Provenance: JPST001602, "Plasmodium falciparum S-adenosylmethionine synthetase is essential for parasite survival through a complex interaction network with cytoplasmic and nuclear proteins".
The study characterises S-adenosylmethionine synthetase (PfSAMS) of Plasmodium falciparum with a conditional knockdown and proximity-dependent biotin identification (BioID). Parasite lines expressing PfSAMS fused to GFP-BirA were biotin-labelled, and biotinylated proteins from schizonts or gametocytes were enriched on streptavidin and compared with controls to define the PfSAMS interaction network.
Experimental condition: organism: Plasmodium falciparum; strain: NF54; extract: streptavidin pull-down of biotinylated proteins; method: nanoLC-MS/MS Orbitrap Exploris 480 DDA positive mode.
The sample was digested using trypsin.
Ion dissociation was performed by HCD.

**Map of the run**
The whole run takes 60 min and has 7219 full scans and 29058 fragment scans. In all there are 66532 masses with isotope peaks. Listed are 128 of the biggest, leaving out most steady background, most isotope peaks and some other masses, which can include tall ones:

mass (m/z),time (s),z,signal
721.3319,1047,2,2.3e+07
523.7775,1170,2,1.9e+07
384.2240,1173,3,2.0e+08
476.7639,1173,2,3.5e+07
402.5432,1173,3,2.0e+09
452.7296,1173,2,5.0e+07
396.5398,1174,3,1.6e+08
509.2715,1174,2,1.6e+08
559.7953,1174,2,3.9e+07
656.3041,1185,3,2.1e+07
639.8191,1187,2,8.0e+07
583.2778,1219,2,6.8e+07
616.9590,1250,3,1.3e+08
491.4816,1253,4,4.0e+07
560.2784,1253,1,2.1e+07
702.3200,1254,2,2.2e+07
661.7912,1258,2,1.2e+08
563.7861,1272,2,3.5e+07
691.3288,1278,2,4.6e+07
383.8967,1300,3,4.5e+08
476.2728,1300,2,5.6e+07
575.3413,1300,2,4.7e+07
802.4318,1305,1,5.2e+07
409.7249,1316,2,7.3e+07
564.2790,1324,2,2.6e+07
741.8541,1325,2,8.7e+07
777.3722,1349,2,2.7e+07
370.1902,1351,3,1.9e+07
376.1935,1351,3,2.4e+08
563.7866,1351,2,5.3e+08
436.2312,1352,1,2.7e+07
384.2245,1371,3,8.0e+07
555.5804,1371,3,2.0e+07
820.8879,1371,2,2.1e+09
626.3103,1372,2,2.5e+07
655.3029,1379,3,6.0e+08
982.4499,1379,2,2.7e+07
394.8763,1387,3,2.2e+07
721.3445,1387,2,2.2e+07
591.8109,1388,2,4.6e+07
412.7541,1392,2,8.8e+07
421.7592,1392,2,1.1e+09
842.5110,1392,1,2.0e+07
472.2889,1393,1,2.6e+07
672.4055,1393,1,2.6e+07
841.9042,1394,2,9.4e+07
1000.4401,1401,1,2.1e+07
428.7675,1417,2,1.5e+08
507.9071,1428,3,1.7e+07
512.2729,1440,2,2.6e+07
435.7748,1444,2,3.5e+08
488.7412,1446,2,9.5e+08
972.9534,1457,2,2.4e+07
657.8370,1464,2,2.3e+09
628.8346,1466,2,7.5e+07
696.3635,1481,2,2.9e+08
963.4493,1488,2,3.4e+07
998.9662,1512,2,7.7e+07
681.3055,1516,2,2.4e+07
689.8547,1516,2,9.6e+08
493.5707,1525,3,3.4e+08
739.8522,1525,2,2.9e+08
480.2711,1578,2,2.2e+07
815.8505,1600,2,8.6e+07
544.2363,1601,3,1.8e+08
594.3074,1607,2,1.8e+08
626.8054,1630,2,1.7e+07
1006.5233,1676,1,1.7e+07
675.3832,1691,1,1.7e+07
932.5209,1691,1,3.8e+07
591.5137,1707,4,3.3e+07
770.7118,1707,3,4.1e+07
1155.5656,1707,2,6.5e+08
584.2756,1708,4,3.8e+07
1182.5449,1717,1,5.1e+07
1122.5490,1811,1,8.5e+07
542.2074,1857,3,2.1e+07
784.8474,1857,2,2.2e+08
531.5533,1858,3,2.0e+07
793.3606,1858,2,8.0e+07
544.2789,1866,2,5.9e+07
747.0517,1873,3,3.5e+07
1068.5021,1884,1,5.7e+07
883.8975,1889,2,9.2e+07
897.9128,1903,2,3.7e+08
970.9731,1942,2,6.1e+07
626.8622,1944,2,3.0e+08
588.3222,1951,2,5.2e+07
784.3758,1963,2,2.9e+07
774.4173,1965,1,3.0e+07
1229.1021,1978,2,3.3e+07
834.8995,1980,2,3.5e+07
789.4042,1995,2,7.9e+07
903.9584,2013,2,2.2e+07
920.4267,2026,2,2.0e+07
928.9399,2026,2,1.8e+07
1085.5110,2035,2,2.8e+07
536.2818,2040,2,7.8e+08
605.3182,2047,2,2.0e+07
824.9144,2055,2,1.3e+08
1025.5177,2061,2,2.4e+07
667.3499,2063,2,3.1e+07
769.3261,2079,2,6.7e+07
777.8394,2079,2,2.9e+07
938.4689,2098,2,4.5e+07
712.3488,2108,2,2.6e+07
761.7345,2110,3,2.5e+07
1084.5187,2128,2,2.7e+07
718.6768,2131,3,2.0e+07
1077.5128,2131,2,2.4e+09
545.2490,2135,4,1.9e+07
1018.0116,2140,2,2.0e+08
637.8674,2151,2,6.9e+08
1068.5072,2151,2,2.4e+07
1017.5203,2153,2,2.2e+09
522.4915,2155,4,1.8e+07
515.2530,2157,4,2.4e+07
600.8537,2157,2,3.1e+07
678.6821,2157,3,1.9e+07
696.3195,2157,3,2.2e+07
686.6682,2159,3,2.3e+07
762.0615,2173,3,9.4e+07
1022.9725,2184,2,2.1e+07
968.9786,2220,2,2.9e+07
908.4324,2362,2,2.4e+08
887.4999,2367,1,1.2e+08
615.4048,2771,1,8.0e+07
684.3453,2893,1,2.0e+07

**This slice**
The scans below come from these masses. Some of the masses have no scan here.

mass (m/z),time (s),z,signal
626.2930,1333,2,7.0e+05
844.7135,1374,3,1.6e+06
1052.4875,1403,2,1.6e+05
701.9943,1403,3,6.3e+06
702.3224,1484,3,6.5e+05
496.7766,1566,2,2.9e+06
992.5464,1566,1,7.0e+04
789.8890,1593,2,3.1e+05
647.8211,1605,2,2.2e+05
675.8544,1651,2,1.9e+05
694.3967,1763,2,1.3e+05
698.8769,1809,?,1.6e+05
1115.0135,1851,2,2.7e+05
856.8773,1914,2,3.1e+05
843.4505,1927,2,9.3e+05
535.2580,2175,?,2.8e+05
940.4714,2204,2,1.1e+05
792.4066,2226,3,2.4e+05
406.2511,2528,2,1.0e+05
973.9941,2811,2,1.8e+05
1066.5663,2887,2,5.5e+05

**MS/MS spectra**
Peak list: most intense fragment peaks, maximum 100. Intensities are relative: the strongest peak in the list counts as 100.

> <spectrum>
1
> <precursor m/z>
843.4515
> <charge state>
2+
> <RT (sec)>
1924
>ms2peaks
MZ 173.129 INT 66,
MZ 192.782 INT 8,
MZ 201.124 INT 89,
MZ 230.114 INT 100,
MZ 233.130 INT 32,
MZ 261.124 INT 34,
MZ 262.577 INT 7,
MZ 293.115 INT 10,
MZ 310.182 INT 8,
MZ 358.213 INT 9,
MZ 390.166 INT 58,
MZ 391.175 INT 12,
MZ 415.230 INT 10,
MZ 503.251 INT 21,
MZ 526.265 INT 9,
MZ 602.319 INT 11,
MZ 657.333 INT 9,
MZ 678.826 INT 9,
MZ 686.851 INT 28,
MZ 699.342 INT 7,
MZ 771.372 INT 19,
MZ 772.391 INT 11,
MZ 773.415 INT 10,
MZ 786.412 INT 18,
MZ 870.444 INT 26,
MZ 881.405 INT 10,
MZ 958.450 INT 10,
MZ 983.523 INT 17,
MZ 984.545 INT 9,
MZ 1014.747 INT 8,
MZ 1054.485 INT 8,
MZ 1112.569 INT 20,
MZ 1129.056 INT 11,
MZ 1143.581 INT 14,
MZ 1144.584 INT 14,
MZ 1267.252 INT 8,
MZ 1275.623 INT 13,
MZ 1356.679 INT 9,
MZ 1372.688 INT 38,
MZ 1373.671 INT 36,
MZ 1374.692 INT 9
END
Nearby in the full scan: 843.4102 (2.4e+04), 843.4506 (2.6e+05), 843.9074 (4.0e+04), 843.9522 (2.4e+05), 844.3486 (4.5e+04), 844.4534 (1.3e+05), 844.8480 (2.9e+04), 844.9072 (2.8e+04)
Likeliest peptide: SLLPYEIVNNQGKPN (0.99)
Annotation: 230.114 -> y2 | 201.124 -> b2 | 173.129 -> a2 | 390.166 -> internal PYE | 1372.688 -> y12 | 261.124 -> internal PY | 233.130 -> internal PY-CO | 686.851 -> y12 2+ | 870.444 -> y8 | 503.251 -> internal LPYE | 1112.569 -> y10 | 771.372 -> y7 | 983.523 -> y9 | 1275.623 -> y11 | 602.319 -> internal PYEIV | 293.115 -> internal YE | 415.230 -> y4 | 358.213 -> y3 | 657.333 -> y6 | 526.265 -> y5-NH3

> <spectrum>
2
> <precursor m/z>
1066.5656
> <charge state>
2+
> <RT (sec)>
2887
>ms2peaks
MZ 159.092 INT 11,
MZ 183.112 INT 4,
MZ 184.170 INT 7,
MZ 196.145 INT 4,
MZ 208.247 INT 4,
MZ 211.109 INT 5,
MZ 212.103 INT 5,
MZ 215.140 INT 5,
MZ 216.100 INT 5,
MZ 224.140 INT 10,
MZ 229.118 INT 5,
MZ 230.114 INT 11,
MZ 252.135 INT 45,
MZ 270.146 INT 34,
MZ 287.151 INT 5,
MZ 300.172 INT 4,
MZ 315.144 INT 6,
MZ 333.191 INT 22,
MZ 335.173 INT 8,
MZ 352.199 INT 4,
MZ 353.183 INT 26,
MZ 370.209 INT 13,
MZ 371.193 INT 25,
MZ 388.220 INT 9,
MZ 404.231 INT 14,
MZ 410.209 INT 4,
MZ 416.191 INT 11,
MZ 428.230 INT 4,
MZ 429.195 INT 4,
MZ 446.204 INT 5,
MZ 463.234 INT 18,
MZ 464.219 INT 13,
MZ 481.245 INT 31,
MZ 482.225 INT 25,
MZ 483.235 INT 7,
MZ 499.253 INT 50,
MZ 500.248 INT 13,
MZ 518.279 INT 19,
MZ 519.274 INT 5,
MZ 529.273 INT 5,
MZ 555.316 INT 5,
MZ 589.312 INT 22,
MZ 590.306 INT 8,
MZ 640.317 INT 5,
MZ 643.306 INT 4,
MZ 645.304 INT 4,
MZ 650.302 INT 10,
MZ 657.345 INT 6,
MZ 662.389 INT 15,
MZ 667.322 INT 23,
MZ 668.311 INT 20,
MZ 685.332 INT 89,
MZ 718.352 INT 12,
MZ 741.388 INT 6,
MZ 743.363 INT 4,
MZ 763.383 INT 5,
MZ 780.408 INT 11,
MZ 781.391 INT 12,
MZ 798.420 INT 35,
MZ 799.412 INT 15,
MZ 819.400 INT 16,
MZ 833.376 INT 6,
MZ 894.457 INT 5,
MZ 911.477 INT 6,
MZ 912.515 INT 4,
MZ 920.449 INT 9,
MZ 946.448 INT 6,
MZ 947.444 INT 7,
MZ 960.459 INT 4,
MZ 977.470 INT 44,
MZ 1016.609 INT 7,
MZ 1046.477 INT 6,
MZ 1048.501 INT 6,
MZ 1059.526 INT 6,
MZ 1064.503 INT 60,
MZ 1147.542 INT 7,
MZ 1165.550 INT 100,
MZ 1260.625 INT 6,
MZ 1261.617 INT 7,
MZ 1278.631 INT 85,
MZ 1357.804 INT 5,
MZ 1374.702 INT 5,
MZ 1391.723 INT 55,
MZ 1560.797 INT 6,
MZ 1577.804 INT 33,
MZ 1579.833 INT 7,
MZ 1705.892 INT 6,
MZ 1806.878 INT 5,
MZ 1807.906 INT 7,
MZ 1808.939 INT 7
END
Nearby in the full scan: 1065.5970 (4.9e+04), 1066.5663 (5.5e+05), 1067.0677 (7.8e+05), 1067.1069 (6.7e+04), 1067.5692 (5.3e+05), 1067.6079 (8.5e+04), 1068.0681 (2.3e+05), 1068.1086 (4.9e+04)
Likeliest peptide: unknown

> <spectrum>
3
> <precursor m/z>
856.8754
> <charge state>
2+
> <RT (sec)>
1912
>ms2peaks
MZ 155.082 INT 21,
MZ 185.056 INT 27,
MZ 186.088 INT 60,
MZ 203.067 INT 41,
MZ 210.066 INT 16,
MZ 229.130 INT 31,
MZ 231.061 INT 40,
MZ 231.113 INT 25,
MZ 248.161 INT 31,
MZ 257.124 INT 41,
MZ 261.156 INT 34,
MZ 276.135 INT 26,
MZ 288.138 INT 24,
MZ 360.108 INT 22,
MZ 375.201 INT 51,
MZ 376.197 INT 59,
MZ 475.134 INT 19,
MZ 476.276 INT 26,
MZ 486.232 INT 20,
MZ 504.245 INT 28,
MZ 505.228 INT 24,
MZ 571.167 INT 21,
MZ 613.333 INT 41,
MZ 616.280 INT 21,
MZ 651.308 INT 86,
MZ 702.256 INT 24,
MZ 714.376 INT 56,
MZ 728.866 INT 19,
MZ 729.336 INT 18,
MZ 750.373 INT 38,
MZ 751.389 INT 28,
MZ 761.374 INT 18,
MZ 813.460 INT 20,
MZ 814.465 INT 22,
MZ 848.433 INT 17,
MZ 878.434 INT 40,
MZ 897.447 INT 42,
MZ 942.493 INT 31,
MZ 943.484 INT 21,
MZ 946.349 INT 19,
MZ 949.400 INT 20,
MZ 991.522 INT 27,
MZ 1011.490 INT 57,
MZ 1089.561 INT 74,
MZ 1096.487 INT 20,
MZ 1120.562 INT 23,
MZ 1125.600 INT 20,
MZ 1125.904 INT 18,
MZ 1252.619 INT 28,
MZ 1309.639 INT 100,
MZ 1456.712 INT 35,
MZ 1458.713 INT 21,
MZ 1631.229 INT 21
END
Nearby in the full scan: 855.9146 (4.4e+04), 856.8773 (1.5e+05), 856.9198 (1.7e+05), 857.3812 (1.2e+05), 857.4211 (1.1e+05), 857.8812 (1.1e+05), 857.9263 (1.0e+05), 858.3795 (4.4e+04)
Likeliest peptide: DDEDNLNFVFENNK (0.99)
Annotation: 651.308 -> y5 | 1011.490 -> y8 | 375.201 -> y3 | 897.447 -> y7 | 203.067 -> a2 | 231.061 -> b2 | 750.373 -> y6 | 261.156 -> y2 | 504.245 -> y4 | 702.256 -> b6 | 360.108 -> b3 | 571.167 -> b5-H2O | 486.232 -> y4-H2O | 946.349 -> b8-NH3 | 475.134 -> b4

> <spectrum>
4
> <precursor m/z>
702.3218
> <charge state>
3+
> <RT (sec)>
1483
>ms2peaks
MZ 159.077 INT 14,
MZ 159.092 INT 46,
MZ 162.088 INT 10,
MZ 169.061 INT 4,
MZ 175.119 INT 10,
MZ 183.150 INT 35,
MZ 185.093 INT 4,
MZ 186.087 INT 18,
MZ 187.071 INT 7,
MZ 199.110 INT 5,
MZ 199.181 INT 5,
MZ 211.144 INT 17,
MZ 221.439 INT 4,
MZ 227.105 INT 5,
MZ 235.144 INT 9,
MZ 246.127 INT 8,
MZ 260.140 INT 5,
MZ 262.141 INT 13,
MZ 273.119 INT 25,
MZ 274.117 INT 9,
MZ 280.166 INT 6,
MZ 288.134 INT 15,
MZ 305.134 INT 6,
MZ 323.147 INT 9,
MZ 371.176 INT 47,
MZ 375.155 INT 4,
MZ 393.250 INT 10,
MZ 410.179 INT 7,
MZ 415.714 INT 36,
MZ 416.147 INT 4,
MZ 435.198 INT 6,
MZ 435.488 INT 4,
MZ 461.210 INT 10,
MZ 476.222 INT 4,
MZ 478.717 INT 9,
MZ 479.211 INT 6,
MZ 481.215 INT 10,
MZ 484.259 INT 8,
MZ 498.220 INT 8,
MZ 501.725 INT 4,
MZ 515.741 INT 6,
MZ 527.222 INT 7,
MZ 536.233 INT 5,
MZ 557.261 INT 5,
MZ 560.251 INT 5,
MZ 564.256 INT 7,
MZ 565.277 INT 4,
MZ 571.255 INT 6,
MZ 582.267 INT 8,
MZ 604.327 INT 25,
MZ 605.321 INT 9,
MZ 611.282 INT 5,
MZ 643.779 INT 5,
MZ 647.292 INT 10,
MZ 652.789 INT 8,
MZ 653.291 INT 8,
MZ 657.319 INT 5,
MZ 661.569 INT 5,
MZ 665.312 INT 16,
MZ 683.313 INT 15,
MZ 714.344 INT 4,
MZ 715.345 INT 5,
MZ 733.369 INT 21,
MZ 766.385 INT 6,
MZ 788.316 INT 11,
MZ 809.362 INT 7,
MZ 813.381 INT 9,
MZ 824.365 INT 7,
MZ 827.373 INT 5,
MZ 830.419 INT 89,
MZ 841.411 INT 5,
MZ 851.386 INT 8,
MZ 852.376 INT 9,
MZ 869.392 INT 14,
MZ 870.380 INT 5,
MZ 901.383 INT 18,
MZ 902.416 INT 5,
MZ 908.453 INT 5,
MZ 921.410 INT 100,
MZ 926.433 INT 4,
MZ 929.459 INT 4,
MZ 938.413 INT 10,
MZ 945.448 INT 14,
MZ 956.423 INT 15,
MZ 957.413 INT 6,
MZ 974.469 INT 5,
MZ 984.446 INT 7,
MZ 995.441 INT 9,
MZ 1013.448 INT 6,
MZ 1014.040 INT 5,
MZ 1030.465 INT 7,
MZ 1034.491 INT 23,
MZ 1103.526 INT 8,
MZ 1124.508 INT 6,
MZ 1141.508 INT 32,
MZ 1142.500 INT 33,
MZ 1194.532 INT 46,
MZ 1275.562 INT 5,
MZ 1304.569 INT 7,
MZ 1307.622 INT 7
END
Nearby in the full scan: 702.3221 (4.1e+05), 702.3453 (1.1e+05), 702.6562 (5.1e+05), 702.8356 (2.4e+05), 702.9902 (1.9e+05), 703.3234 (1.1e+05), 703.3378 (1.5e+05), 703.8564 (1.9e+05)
Likeliest peptide: NADN[Deamidated]KEDLTSADPEGQIMR (0.55) or N[Deamidated]ADNKEDLTSADPEGQIMR (0.40)
The doubt is over which residue is modified.
Annotation for the leading candidate: 830.419 -> y7 | 415.714 -> y7 2+ | 1142.500 -> b11-H2O | 273.119 -> a3 | 604.327 -> y5 | 733.369 -> y6 | 186.087 -> b2 | 901.383 -> b8 | 945.448 -> y8 | 788.316 -> b7 | 175.119 -> y1 | 813.381 -> y7-NH3 | 1103.526 -> y10 | 984.446 -> b9-H2O | 957.413 -> b18-NH3 2+ | 536.233 -> b10-H2O 2+ | 416.147 -> b4 | 501.725 -> b9 2+ | 375.155 -> internal TSAD | 169.061 -> b2-NH3

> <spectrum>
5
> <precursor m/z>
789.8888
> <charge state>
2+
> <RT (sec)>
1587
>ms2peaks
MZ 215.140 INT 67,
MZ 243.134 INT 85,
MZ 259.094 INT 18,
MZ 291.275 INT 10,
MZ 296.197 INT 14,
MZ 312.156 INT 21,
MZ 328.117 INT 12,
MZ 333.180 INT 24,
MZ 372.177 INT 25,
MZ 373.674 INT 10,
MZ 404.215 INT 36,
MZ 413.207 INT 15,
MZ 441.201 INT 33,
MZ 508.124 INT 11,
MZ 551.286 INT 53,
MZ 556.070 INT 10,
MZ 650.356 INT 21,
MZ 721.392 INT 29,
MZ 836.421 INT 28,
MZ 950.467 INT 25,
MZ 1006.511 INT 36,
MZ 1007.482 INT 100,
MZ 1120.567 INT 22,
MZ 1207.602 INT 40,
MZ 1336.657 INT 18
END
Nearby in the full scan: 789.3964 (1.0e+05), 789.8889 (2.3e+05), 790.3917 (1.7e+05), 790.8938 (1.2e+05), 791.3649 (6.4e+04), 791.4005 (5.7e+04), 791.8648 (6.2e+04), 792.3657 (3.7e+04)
Likeliest peptide: IEESLGNN[Deamidated]AVFAGEK (0.95)
Annotation: 1007.482 -> y10 | 243.134 -> b2 | 215.140 -> a2 | 551.286 -> y5 | 1207.602 -> y12 | 404.215 -> y4 | 441.201 -> b4-H2O | 721.392 -> y7 | 836.421 -> y8 | 372.177 -> b3 | 950.467 -> y9 | 333.180 -> y3 | 1120.567 -> y11 | 650.356 -> y6 | 1336.657 -> y13 | 259.094 -> internal EE

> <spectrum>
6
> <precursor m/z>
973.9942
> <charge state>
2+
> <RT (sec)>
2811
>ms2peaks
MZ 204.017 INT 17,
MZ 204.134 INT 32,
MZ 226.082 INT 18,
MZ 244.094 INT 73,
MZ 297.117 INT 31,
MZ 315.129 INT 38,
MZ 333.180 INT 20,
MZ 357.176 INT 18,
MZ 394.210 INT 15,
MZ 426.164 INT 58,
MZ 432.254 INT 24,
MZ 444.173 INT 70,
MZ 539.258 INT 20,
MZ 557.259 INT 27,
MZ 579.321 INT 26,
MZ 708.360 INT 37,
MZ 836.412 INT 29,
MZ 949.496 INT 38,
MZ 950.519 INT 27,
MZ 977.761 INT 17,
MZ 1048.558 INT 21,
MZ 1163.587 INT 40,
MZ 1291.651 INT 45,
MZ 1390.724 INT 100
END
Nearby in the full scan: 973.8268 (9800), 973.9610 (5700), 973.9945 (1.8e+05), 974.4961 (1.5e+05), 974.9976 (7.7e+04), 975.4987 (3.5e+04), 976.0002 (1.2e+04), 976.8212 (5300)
Likeliest peptide: EANEIVQDVLQEFVEGK (0.95) or ENAEIVQDVLQEFVEGK (0.05)
These differ by one swap of neighbours.
Annotation for the leading candidate: 1390.724 -> y12 | 244.094 -> internal NE | 444.173 -> b4 | 426.164 -> b4-H2O | 1291.651 -> y11 | 1163.587 -> y10 | 315.129 -> b3 | 949.496 -> y8 | 708.360 -> y6 | 204.134 -> y2 | 297.117 -> b3-H2O | 836.412 -> y7 | 557.259 -> b5 | 579.321 -> y5 | 432.254 -> y4 | 1048.558 -> y9 | 333.180 -> y3 | 226.082 -> internal NE-H2O | 357.176 -> internal NEI

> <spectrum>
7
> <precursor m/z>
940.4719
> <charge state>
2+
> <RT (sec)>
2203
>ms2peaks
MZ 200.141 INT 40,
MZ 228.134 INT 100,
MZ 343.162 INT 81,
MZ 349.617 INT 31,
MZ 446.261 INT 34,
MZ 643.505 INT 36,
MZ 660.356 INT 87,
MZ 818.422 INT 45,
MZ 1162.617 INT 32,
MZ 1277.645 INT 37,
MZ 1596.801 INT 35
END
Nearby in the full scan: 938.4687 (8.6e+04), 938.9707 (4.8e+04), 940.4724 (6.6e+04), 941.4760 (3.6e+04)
Likeliest peptide: NLDLFDSSGLSAPSDLTK (0.90)
Annotation: 228.134 -> b2 | 660.356 -> y6 | 343.162 -> b3 | 818.422 -> y8 | 200.141 -> a2 | 1277.645 -> y13 | 1162.617 -> y12

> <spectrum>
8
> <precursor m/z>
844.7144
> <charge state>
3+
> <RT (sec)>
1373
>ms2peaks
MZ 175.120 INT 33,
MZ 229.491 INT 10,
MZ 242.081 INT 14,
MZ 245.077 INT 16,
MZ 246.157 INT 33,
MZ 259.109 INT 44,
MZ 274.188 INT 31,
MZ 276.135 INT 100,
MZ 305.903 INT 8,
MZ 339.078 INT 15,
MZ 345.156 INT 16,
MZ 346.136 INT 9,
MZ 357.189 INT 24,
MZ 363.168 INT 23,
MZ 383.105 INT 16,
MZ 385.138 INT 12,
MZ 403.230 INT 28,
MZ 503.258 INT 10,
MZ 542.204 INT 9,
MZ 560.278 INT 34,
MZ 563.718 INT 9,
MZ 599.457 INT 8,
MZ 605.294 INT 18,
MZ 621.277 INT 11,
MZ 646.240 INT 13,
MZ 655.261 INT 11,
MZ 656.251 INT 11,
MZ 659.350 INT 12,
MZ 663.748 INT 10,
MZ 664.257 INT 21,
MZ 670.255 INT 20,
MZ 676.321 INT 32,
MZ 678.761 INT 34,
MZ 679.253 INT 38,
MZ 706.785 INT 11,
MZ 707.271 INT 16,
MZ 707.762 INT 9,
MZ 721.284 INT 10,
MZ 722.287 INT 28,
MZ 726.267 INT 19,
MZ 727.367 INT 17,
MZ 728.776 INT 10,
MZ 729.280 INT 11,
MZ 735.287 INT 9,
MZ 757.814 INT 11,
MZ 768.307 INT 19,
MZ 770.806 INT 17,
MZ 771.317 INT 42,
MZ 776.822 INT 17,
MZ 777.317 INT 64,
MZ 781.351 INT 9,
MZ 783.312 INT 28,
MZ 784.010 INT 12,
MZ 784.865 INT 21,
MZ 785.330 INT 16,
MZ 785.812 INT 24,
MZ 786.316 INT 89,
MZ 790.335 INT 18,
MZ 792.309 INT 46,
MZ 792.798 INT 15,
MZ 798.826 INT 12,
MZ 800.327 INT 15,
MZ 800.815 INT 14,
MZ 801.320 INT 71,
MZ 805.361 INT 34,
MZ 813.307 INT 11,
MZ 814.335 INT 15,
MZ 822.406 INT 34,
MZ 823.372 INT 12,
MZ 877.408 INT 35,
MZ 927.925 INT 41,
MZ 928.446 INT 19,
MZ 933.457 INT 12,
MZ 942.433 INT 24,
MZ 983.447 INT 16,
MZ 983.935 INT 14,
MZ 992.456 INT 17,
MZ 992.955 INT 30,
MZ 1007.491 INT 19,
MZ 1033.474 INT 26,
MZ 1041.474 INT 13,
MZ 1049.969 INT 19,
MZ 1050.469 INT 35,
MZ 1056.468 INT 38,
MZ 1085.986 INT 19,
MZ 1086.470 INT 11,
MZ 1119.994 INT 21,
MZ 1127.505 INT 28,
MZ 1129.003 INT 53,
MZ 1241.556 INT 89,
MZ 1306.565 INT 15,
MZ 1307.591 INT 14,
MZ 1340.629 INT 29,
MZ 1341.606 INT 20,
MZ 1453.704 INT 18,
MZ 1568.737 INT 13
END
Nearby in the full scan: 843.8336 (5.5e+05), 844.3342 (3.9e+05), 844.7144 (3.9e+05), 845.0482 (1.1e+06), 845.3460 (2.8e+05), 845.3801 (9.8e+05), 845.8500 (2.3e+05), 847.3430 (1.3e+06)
Likeliest peptide: FQSADETGQDLVNANHEASDEVR (0.99)
Annotation: 276.135 -> b2 | 1241.556 -> y11 | 1129.003 -> y21 2+ | 259.109 -> b2-NH3 | 927.925 -> y17 2+ | 1056.468 -> y9 | 877.408 -> y16 2+ | 1050.469 -> y19 2+ iso1 | 805.361 -> y7 | 175.120 -> y1 | 676.321 -> y6 | 274.188 -> y2 | 992.955 -> y18 2+ iso1 | 1340.629 -> y12 | 403.230 -> y3 | 1127.505 -> y10 | 942.433 -> y8 | 363.168 -> b3 | 784.865 -> y14 2+ | 1119.994 -> y21-H2O 2+ | 1049.969 -> y19 2+ | 605.294 -> y5 | 1453.704 -> y13 | 992.456 -> y18 2+ | 727.367 -> y13 2+ | 345.156 -> b3-H2O | 983.447 -> y18-H2O 2+ | 983.935 -> y18-NH3 2+ | 1568.737 -> y14 | 1041.474 -> y19-NH3 2+ | 621.277 -> y11 2+ | 346.136 -> b3-NH3

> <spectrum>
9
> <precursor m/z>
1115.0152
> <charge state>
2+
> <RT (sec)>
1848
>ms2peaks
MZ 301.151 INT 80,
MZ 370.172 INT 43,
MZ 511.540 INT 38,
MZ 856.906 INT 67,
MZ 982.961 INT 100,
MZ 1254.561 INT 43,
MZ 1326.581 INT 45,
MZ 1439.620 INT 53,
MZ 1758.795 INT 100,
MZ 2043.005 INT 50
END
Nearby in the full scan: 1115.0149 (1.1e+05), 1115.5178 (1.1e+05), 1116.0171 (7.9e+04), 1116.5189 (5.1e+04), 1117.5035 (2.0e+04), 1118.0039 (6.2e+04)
Likeliest peptide: NSVAVGYVGC[Carbamidomethyl]GSVADLSEADMK (0.60)
Annotation: 1758.795 -> y17 | 301.151 -> b3 | 1439.620 -> y14

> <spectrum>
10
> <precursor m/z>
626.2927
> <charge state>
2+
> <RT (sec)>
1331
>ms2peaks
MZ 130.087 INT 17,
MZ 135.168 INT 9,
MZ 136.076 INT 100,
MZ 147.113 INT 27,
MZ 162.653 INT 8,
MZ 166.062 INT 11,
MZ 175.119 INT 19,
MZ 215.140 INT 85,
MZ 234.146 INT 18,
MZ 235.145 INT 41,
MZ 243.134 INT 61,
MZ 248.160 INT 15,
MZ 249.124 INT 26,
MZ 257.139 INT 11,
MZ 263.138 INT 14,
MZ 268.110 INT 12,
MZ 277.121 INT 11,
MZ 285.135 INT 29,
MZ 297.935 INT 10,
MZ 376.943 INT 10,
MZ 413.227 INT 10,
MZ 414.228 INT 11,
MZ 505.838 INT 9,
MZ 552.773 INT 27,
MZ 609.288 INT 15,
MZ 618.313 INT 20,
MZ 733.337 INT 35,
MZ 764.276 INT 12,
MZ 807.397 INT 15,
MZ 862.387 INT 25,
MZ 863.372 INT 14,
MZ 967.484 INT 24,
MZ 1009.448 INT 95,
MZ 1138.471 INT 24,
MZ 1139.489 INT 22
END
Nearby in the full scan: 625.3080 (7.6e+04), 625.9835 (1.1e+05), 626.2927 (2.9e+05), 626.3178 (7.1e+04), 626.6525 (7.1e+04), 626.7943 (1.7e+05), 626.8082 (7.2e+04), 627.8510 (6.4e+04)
Likeliest peptide: IEFEDENEVK (0.99)
Annotation: 1009.448 -> y8 | 215.140 -> a2 | 243.134 -> b2 | 733.337 -> y6 | 147.113 -> y1 | 249.124 -> internal EF-CO | 862.387 -> y7 | 618.313 -> y5 | 130.087 -> y1-NH3 | 277.121 -> internal EF

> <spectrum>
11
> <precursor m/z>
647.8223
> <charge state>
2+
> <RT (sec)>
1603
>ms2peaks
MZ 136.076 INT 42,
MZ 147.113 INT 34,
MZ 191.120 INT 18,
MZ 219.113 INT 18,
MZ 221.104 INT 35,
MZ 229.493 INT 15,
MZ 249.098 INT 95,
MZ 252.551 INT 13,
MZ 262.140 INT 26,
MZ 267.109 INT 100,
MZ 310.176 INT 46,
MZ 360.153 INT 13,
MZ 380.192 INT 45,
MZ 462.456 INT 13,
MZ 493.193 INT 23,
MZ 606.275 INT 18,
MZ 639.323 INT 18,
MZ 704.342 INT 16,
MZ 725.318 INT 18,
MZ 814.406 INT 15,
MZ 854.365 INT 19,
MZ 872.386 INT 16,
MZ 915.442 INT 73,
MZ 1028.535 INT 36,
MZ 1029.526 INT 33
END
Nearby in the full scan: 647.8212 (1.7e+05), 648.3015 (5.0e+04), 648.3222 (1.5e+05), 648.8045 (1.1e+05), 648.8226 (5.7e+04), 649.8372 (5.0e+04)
Likeliest peptide: EHITFDEIYK (0.99)
Annotation: 267.109 -> b2 | 249.098 -> b2-H2O | 915.442 -> y7 | 310.176 -> y2 | 380.192 -> b3 | 136.076 -> Y immonium | 1028.535 -> y8 | 147.113 -> y1 | 493.193 -> internal TFDE | 854.365 -> b7-H2O | 725.318 -> b6-H2O | 872.386 -> b7 | 814.406 -> y6

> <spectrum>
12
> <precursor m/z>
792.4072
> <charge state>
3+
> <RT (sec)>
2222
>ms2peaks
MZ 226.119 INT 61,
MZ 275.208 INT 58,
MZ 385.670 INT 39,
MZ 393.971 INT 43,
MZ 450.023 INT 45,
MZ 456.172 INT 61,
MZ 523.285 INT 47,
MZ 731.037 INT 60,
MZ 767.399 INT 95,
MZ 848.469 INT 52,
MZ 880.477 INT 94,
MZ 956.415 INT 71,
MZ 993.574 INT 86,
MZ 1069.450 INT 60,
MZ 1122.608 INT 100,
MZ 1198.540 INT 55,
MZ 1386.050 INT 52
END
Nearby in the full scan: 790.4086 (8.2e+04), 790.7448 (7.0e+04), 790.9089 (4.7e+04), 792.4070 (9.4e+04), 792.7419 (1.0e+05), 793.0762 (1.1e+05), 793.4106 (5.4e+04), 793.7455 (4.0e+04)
Likeliest peptide: AIPQDDLSNEGIEIIDYVDKK (0.90)
Annotation: 1122.608 -> y9 | 767.399 -> y6 | 880.477 -> y7 | 993.574 -> y8 | 456.172 -> internal PQDD | 226.119 -> internal PQ | 731.037 -> y19 3+ | 275.208 -> y2

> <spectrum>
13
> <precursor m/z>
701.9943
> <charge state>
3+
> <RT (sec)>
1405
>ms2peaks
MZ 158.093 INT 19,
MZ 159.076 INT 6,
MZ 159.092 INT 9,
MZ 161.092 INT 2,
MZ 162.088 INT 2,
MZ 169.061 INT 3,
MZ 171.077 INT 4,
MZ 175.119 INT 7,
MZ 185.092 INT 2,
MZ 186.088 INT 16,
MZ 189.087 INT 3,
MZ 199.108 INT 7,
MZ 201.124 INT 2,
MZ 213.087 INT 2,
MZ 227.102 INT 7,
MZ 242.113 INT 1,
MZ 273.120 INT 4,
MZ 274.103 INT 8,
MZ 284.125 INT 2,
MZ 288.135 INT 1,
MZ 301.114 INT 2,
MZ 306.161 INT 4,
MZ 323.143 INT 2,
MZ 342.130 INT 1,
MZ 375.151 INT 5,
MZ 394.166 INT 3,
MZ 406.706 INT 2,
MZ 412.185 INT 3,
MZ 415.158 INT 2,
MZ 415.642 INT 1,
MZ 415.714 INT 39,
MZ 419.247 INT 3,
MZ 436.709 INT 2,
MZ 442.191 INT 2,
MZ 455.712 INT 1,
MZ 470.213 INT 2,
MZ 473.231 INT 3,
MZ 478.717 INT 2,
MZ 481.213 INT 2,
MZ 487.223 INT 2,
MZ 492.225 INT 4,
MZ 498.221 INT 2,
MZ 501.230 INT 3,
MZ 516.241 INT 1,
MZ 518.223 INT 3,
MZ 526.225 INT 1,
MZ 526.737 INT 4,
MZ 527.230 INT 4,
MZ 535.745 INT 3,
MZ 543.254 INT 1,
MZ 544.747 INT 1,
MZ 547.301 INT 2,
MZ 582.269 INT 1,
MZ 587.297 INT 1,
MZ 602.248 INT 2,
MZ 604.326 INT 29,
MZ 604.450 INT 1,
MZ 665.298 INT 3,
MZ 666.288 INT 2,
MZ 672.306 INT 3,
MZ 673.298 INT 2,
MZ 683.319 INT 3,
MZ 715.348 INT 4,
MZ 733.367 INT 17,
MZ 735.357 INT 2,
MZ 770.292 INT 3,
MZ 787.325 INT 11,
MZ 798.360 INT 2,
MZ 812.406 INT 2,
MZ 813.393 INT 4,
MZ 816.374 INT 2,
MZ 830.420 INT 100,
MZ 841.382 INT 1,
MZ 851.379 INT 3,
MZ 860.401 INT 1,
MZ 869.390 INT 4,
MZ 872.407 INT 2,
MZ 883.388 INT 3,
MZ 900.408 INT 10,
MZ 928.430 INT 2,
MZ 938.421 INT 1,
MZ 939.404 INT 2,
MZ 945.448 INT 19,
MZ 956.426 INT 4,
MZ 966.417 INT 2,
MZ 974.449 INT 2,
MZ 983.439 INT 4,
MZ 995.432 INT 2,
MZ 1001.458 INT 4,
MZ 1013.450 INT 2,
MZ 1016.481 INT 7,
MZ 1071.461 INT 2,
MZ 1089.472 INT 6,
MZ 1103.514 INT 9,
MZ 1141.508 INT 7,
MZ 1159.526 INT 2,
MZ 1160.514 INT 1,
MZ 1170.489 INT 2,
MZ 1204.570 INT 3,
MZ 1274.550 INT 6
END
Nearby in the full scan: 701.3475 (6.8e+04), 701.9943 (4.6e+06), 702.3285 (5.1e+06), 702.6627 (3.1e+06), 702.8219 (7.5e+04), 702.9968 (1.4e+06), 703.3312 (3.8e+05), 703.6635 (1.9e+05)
Likeliest peptide: NADNKEDLTSADPEGQIMR (0.99)
Annotation: 830.420 -> y7 | 415.714 -> y7 2+ | 604.326 -> y5 | 945.448 -> y8 | 158.093 -> a2 | 733.367 -> y6 | 186.088 -> b2 | 787.325 -> b7 | 900.408 -> b8 | 1103.514 -> y10 | 274.103 -> internal SAD | 175.119 -> y1 | 1016.481 -> y9 | 1141.508 -> b11-H2O | 199.108 -> internal PE-CO | 227.102 -> internal PE | 1274.550 -> b12 | 159.076 -> internal SA | 375.151 -> internal TSAD | 1001.458 -> b9 | 715.348 -> y6-H2O | 306.161 -> y2 | 171.077 -> internal TS-H2O | 813.393 -> y7-NH3 | 983.439 -> b9-H2O | 956.426 -> b18-H2O 2+ | 492.225 -> b9-H2O 2+ | 273.120 -> a3 | 535.745 -> b10-H2O 2+ | 419.247 -> y3 | 770.292 -> b7-NH3 | 189.087 -> internal TS | 473.231 -> y8 2+ | 394.166 -> b7 2+ | 1204.570 -> y11 | 412.185 -> internal PEGQ | 883.388 -> b8-NH3 | 169.061 -> b2-NH3 | 501.230 -> b9 2+ | 185.092 -> internal DP-CO | 547.301 -> y4 | 872.407 -> a8 | 406.706 -> y7-H2O 2+ | 301.114 -> b3 | 812.406 -> y7-H2O | 213.087 -> internal DP | 415.158 -> b4 | 161.092 -> internal TS-CO | 928.430 -> y8-NH3 | 1159.526 -> b11 | 1071.461 -> b10-NH3 | 442.191 -> b8-NH3 2+ | 284.125 -> internal ADP | 587.297 -> y5-NH3 | 526.225 -> b5-NH3 | 544.747 -> b10 2+ | 543.254 -> b5 | 342.130 -> internal DPE

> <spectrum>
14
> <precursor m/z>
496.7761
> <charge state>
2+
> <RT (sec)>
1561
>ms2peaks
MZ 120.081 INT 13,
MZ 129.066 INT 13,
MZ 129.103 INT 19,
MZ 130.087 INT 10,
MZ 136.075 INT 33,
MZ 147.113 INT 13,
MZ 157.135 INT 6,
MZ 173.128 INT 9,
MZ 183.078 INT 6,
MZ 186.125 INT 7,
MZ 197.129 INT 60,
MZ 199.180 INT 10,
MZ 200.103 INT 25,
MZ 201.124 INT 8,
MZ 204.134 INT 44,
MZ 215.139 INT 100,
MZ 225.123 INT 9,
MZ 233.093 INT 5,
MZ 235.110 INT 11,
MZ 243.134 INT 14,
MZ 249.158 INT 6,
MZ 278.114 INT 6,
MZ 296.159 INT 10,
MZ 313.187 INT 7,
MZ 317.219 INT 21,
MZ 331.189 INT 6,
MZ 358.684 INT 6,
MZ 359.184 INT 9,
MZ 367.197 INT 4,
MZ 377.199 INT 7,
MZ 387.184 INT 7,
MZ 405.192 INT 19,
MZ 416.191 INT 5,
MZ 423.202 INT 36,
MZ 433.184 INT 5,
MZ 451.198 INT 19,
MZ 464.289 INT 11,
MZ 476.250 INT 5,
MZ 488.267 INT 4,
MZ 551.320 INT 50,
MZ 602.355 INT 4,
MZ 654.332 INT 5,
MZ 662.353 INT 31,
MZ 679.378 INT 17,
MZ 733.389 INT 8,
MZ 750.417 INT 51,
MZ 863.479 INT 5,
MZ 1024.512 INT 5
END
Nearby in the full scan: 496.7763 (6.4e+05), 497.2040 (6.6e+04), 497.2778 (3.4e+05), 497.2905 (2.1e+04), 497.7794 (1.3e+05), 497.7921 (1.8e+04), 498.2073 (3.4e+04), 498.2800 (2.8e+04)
Likeliest peptide: EIAQSFLGK (0.99)
Annotation: 215.139 -> a2 | 750.417 -> y7 | 551.320 -> y5 | 204.134 -> y2 | 662.353 -> y6-NH3 | 200.103 -> internal AQ | 317.219 -> y3 | 129.103 -> y1-H2O | 679.378 -> y6 | 243.134 -> b2 | 147.113 -> y1 | 120.081 -> F immonium | 464.289 -> y4 | 235.110 -> internal SF | 130.087 -> y1-NH3 | 296.159 -> b3-H2O | 225.123 -> b2-H2O | 733.389 -> y7-NH3 | 313.187 -> internal IAQ | 186.125 -> y2-H2O | 331.189 -> y6-H2O 2+ | 476.250 -> internal QSFL | 488.267 -> precursor-NH3 2+ | 367.197 -> y7-NH3 2+

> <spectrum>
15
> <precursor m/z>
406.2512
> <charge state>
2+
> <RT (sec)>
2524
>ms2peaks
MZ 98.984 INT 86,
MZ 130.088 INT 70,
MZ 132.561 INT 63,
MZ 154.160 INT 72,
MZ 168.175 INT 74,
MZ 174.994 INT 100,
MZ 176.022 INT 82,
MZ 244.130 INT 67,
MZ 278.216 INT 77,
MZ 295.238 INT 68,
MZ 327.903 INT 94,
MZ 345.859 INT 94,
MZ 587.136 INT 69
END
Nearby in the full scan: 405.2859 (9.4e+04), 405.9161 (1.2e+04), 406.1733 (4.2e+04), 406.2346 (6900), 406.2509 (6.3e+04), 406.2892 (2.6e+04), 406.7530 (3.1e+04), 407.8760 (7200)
Likeliest peptide: unassigned

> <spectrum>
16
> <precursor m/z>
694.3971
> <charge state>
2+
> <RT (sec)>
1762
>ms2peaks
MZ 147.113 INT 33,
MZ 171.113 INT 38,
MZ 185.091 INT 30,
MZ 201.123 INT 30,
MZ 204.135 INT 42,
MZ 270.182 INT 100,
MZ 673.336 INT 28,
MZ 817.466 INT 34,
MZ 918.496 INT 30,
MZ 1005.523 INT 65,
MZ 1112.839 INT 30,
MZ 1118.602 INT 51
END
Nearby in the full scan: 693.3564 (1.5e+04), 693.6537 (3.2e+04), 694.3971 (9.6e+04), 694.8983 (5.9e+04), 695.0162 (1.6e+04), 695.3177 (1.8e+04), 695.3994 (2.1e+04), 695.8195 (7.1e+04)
Likeliest peptide: GIVISTGLDTQVGK (0.90)
Annotation: 270.182 -> b3 | 1005.523 -> y10 | 1118.602 -> y11 | 204.135 -> y2 | 171.113 -> b2 | 147.113 -> y1 | 918.496 -> y9 | 201.123 -> internal IS

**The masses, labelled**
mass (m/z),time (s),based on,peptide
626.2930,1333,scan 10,IEFEDENEVK
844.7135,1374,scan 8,FQSADETGQDLVNANHEASDEVR
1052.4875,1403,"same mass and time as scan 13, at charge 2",NADNKEDLTSADPEGQIMR
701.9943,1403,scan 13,NADNKEDLTSADPEGQIMR
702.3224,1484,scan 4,NADN[Deamidated]KEDLTSADPEGQIMR (site uncertain)
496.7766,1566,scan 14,EIAQSFLGK
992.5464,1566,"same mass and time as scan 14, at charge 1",EIAQSFLGK
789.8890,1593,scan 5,IEESLGNN[Deamidated]AVFAGEK
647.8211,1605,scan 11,EHITFDEIYK
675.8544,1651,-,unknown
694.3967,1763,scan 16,GIVISTGLDTQVGK
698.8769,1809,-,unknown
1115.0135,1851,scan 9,NSVAVGYVGC[Carbamidomethyl]GSVADLSEADMK (uncertain)
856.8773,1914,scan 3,DDEDNLNFVFENNK
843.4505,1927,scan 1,SLLPYEIVNNQGKPN
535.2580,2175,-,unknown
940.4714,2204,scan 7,NLDLFDSSGLSAPSDLTK
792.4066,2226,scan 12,AIPQDDLSNEGIEIIDYVDKK
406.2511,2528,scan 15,unknown
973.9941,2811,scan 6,EANEIVQDVLQEFVEGK
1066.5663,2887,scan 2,unknown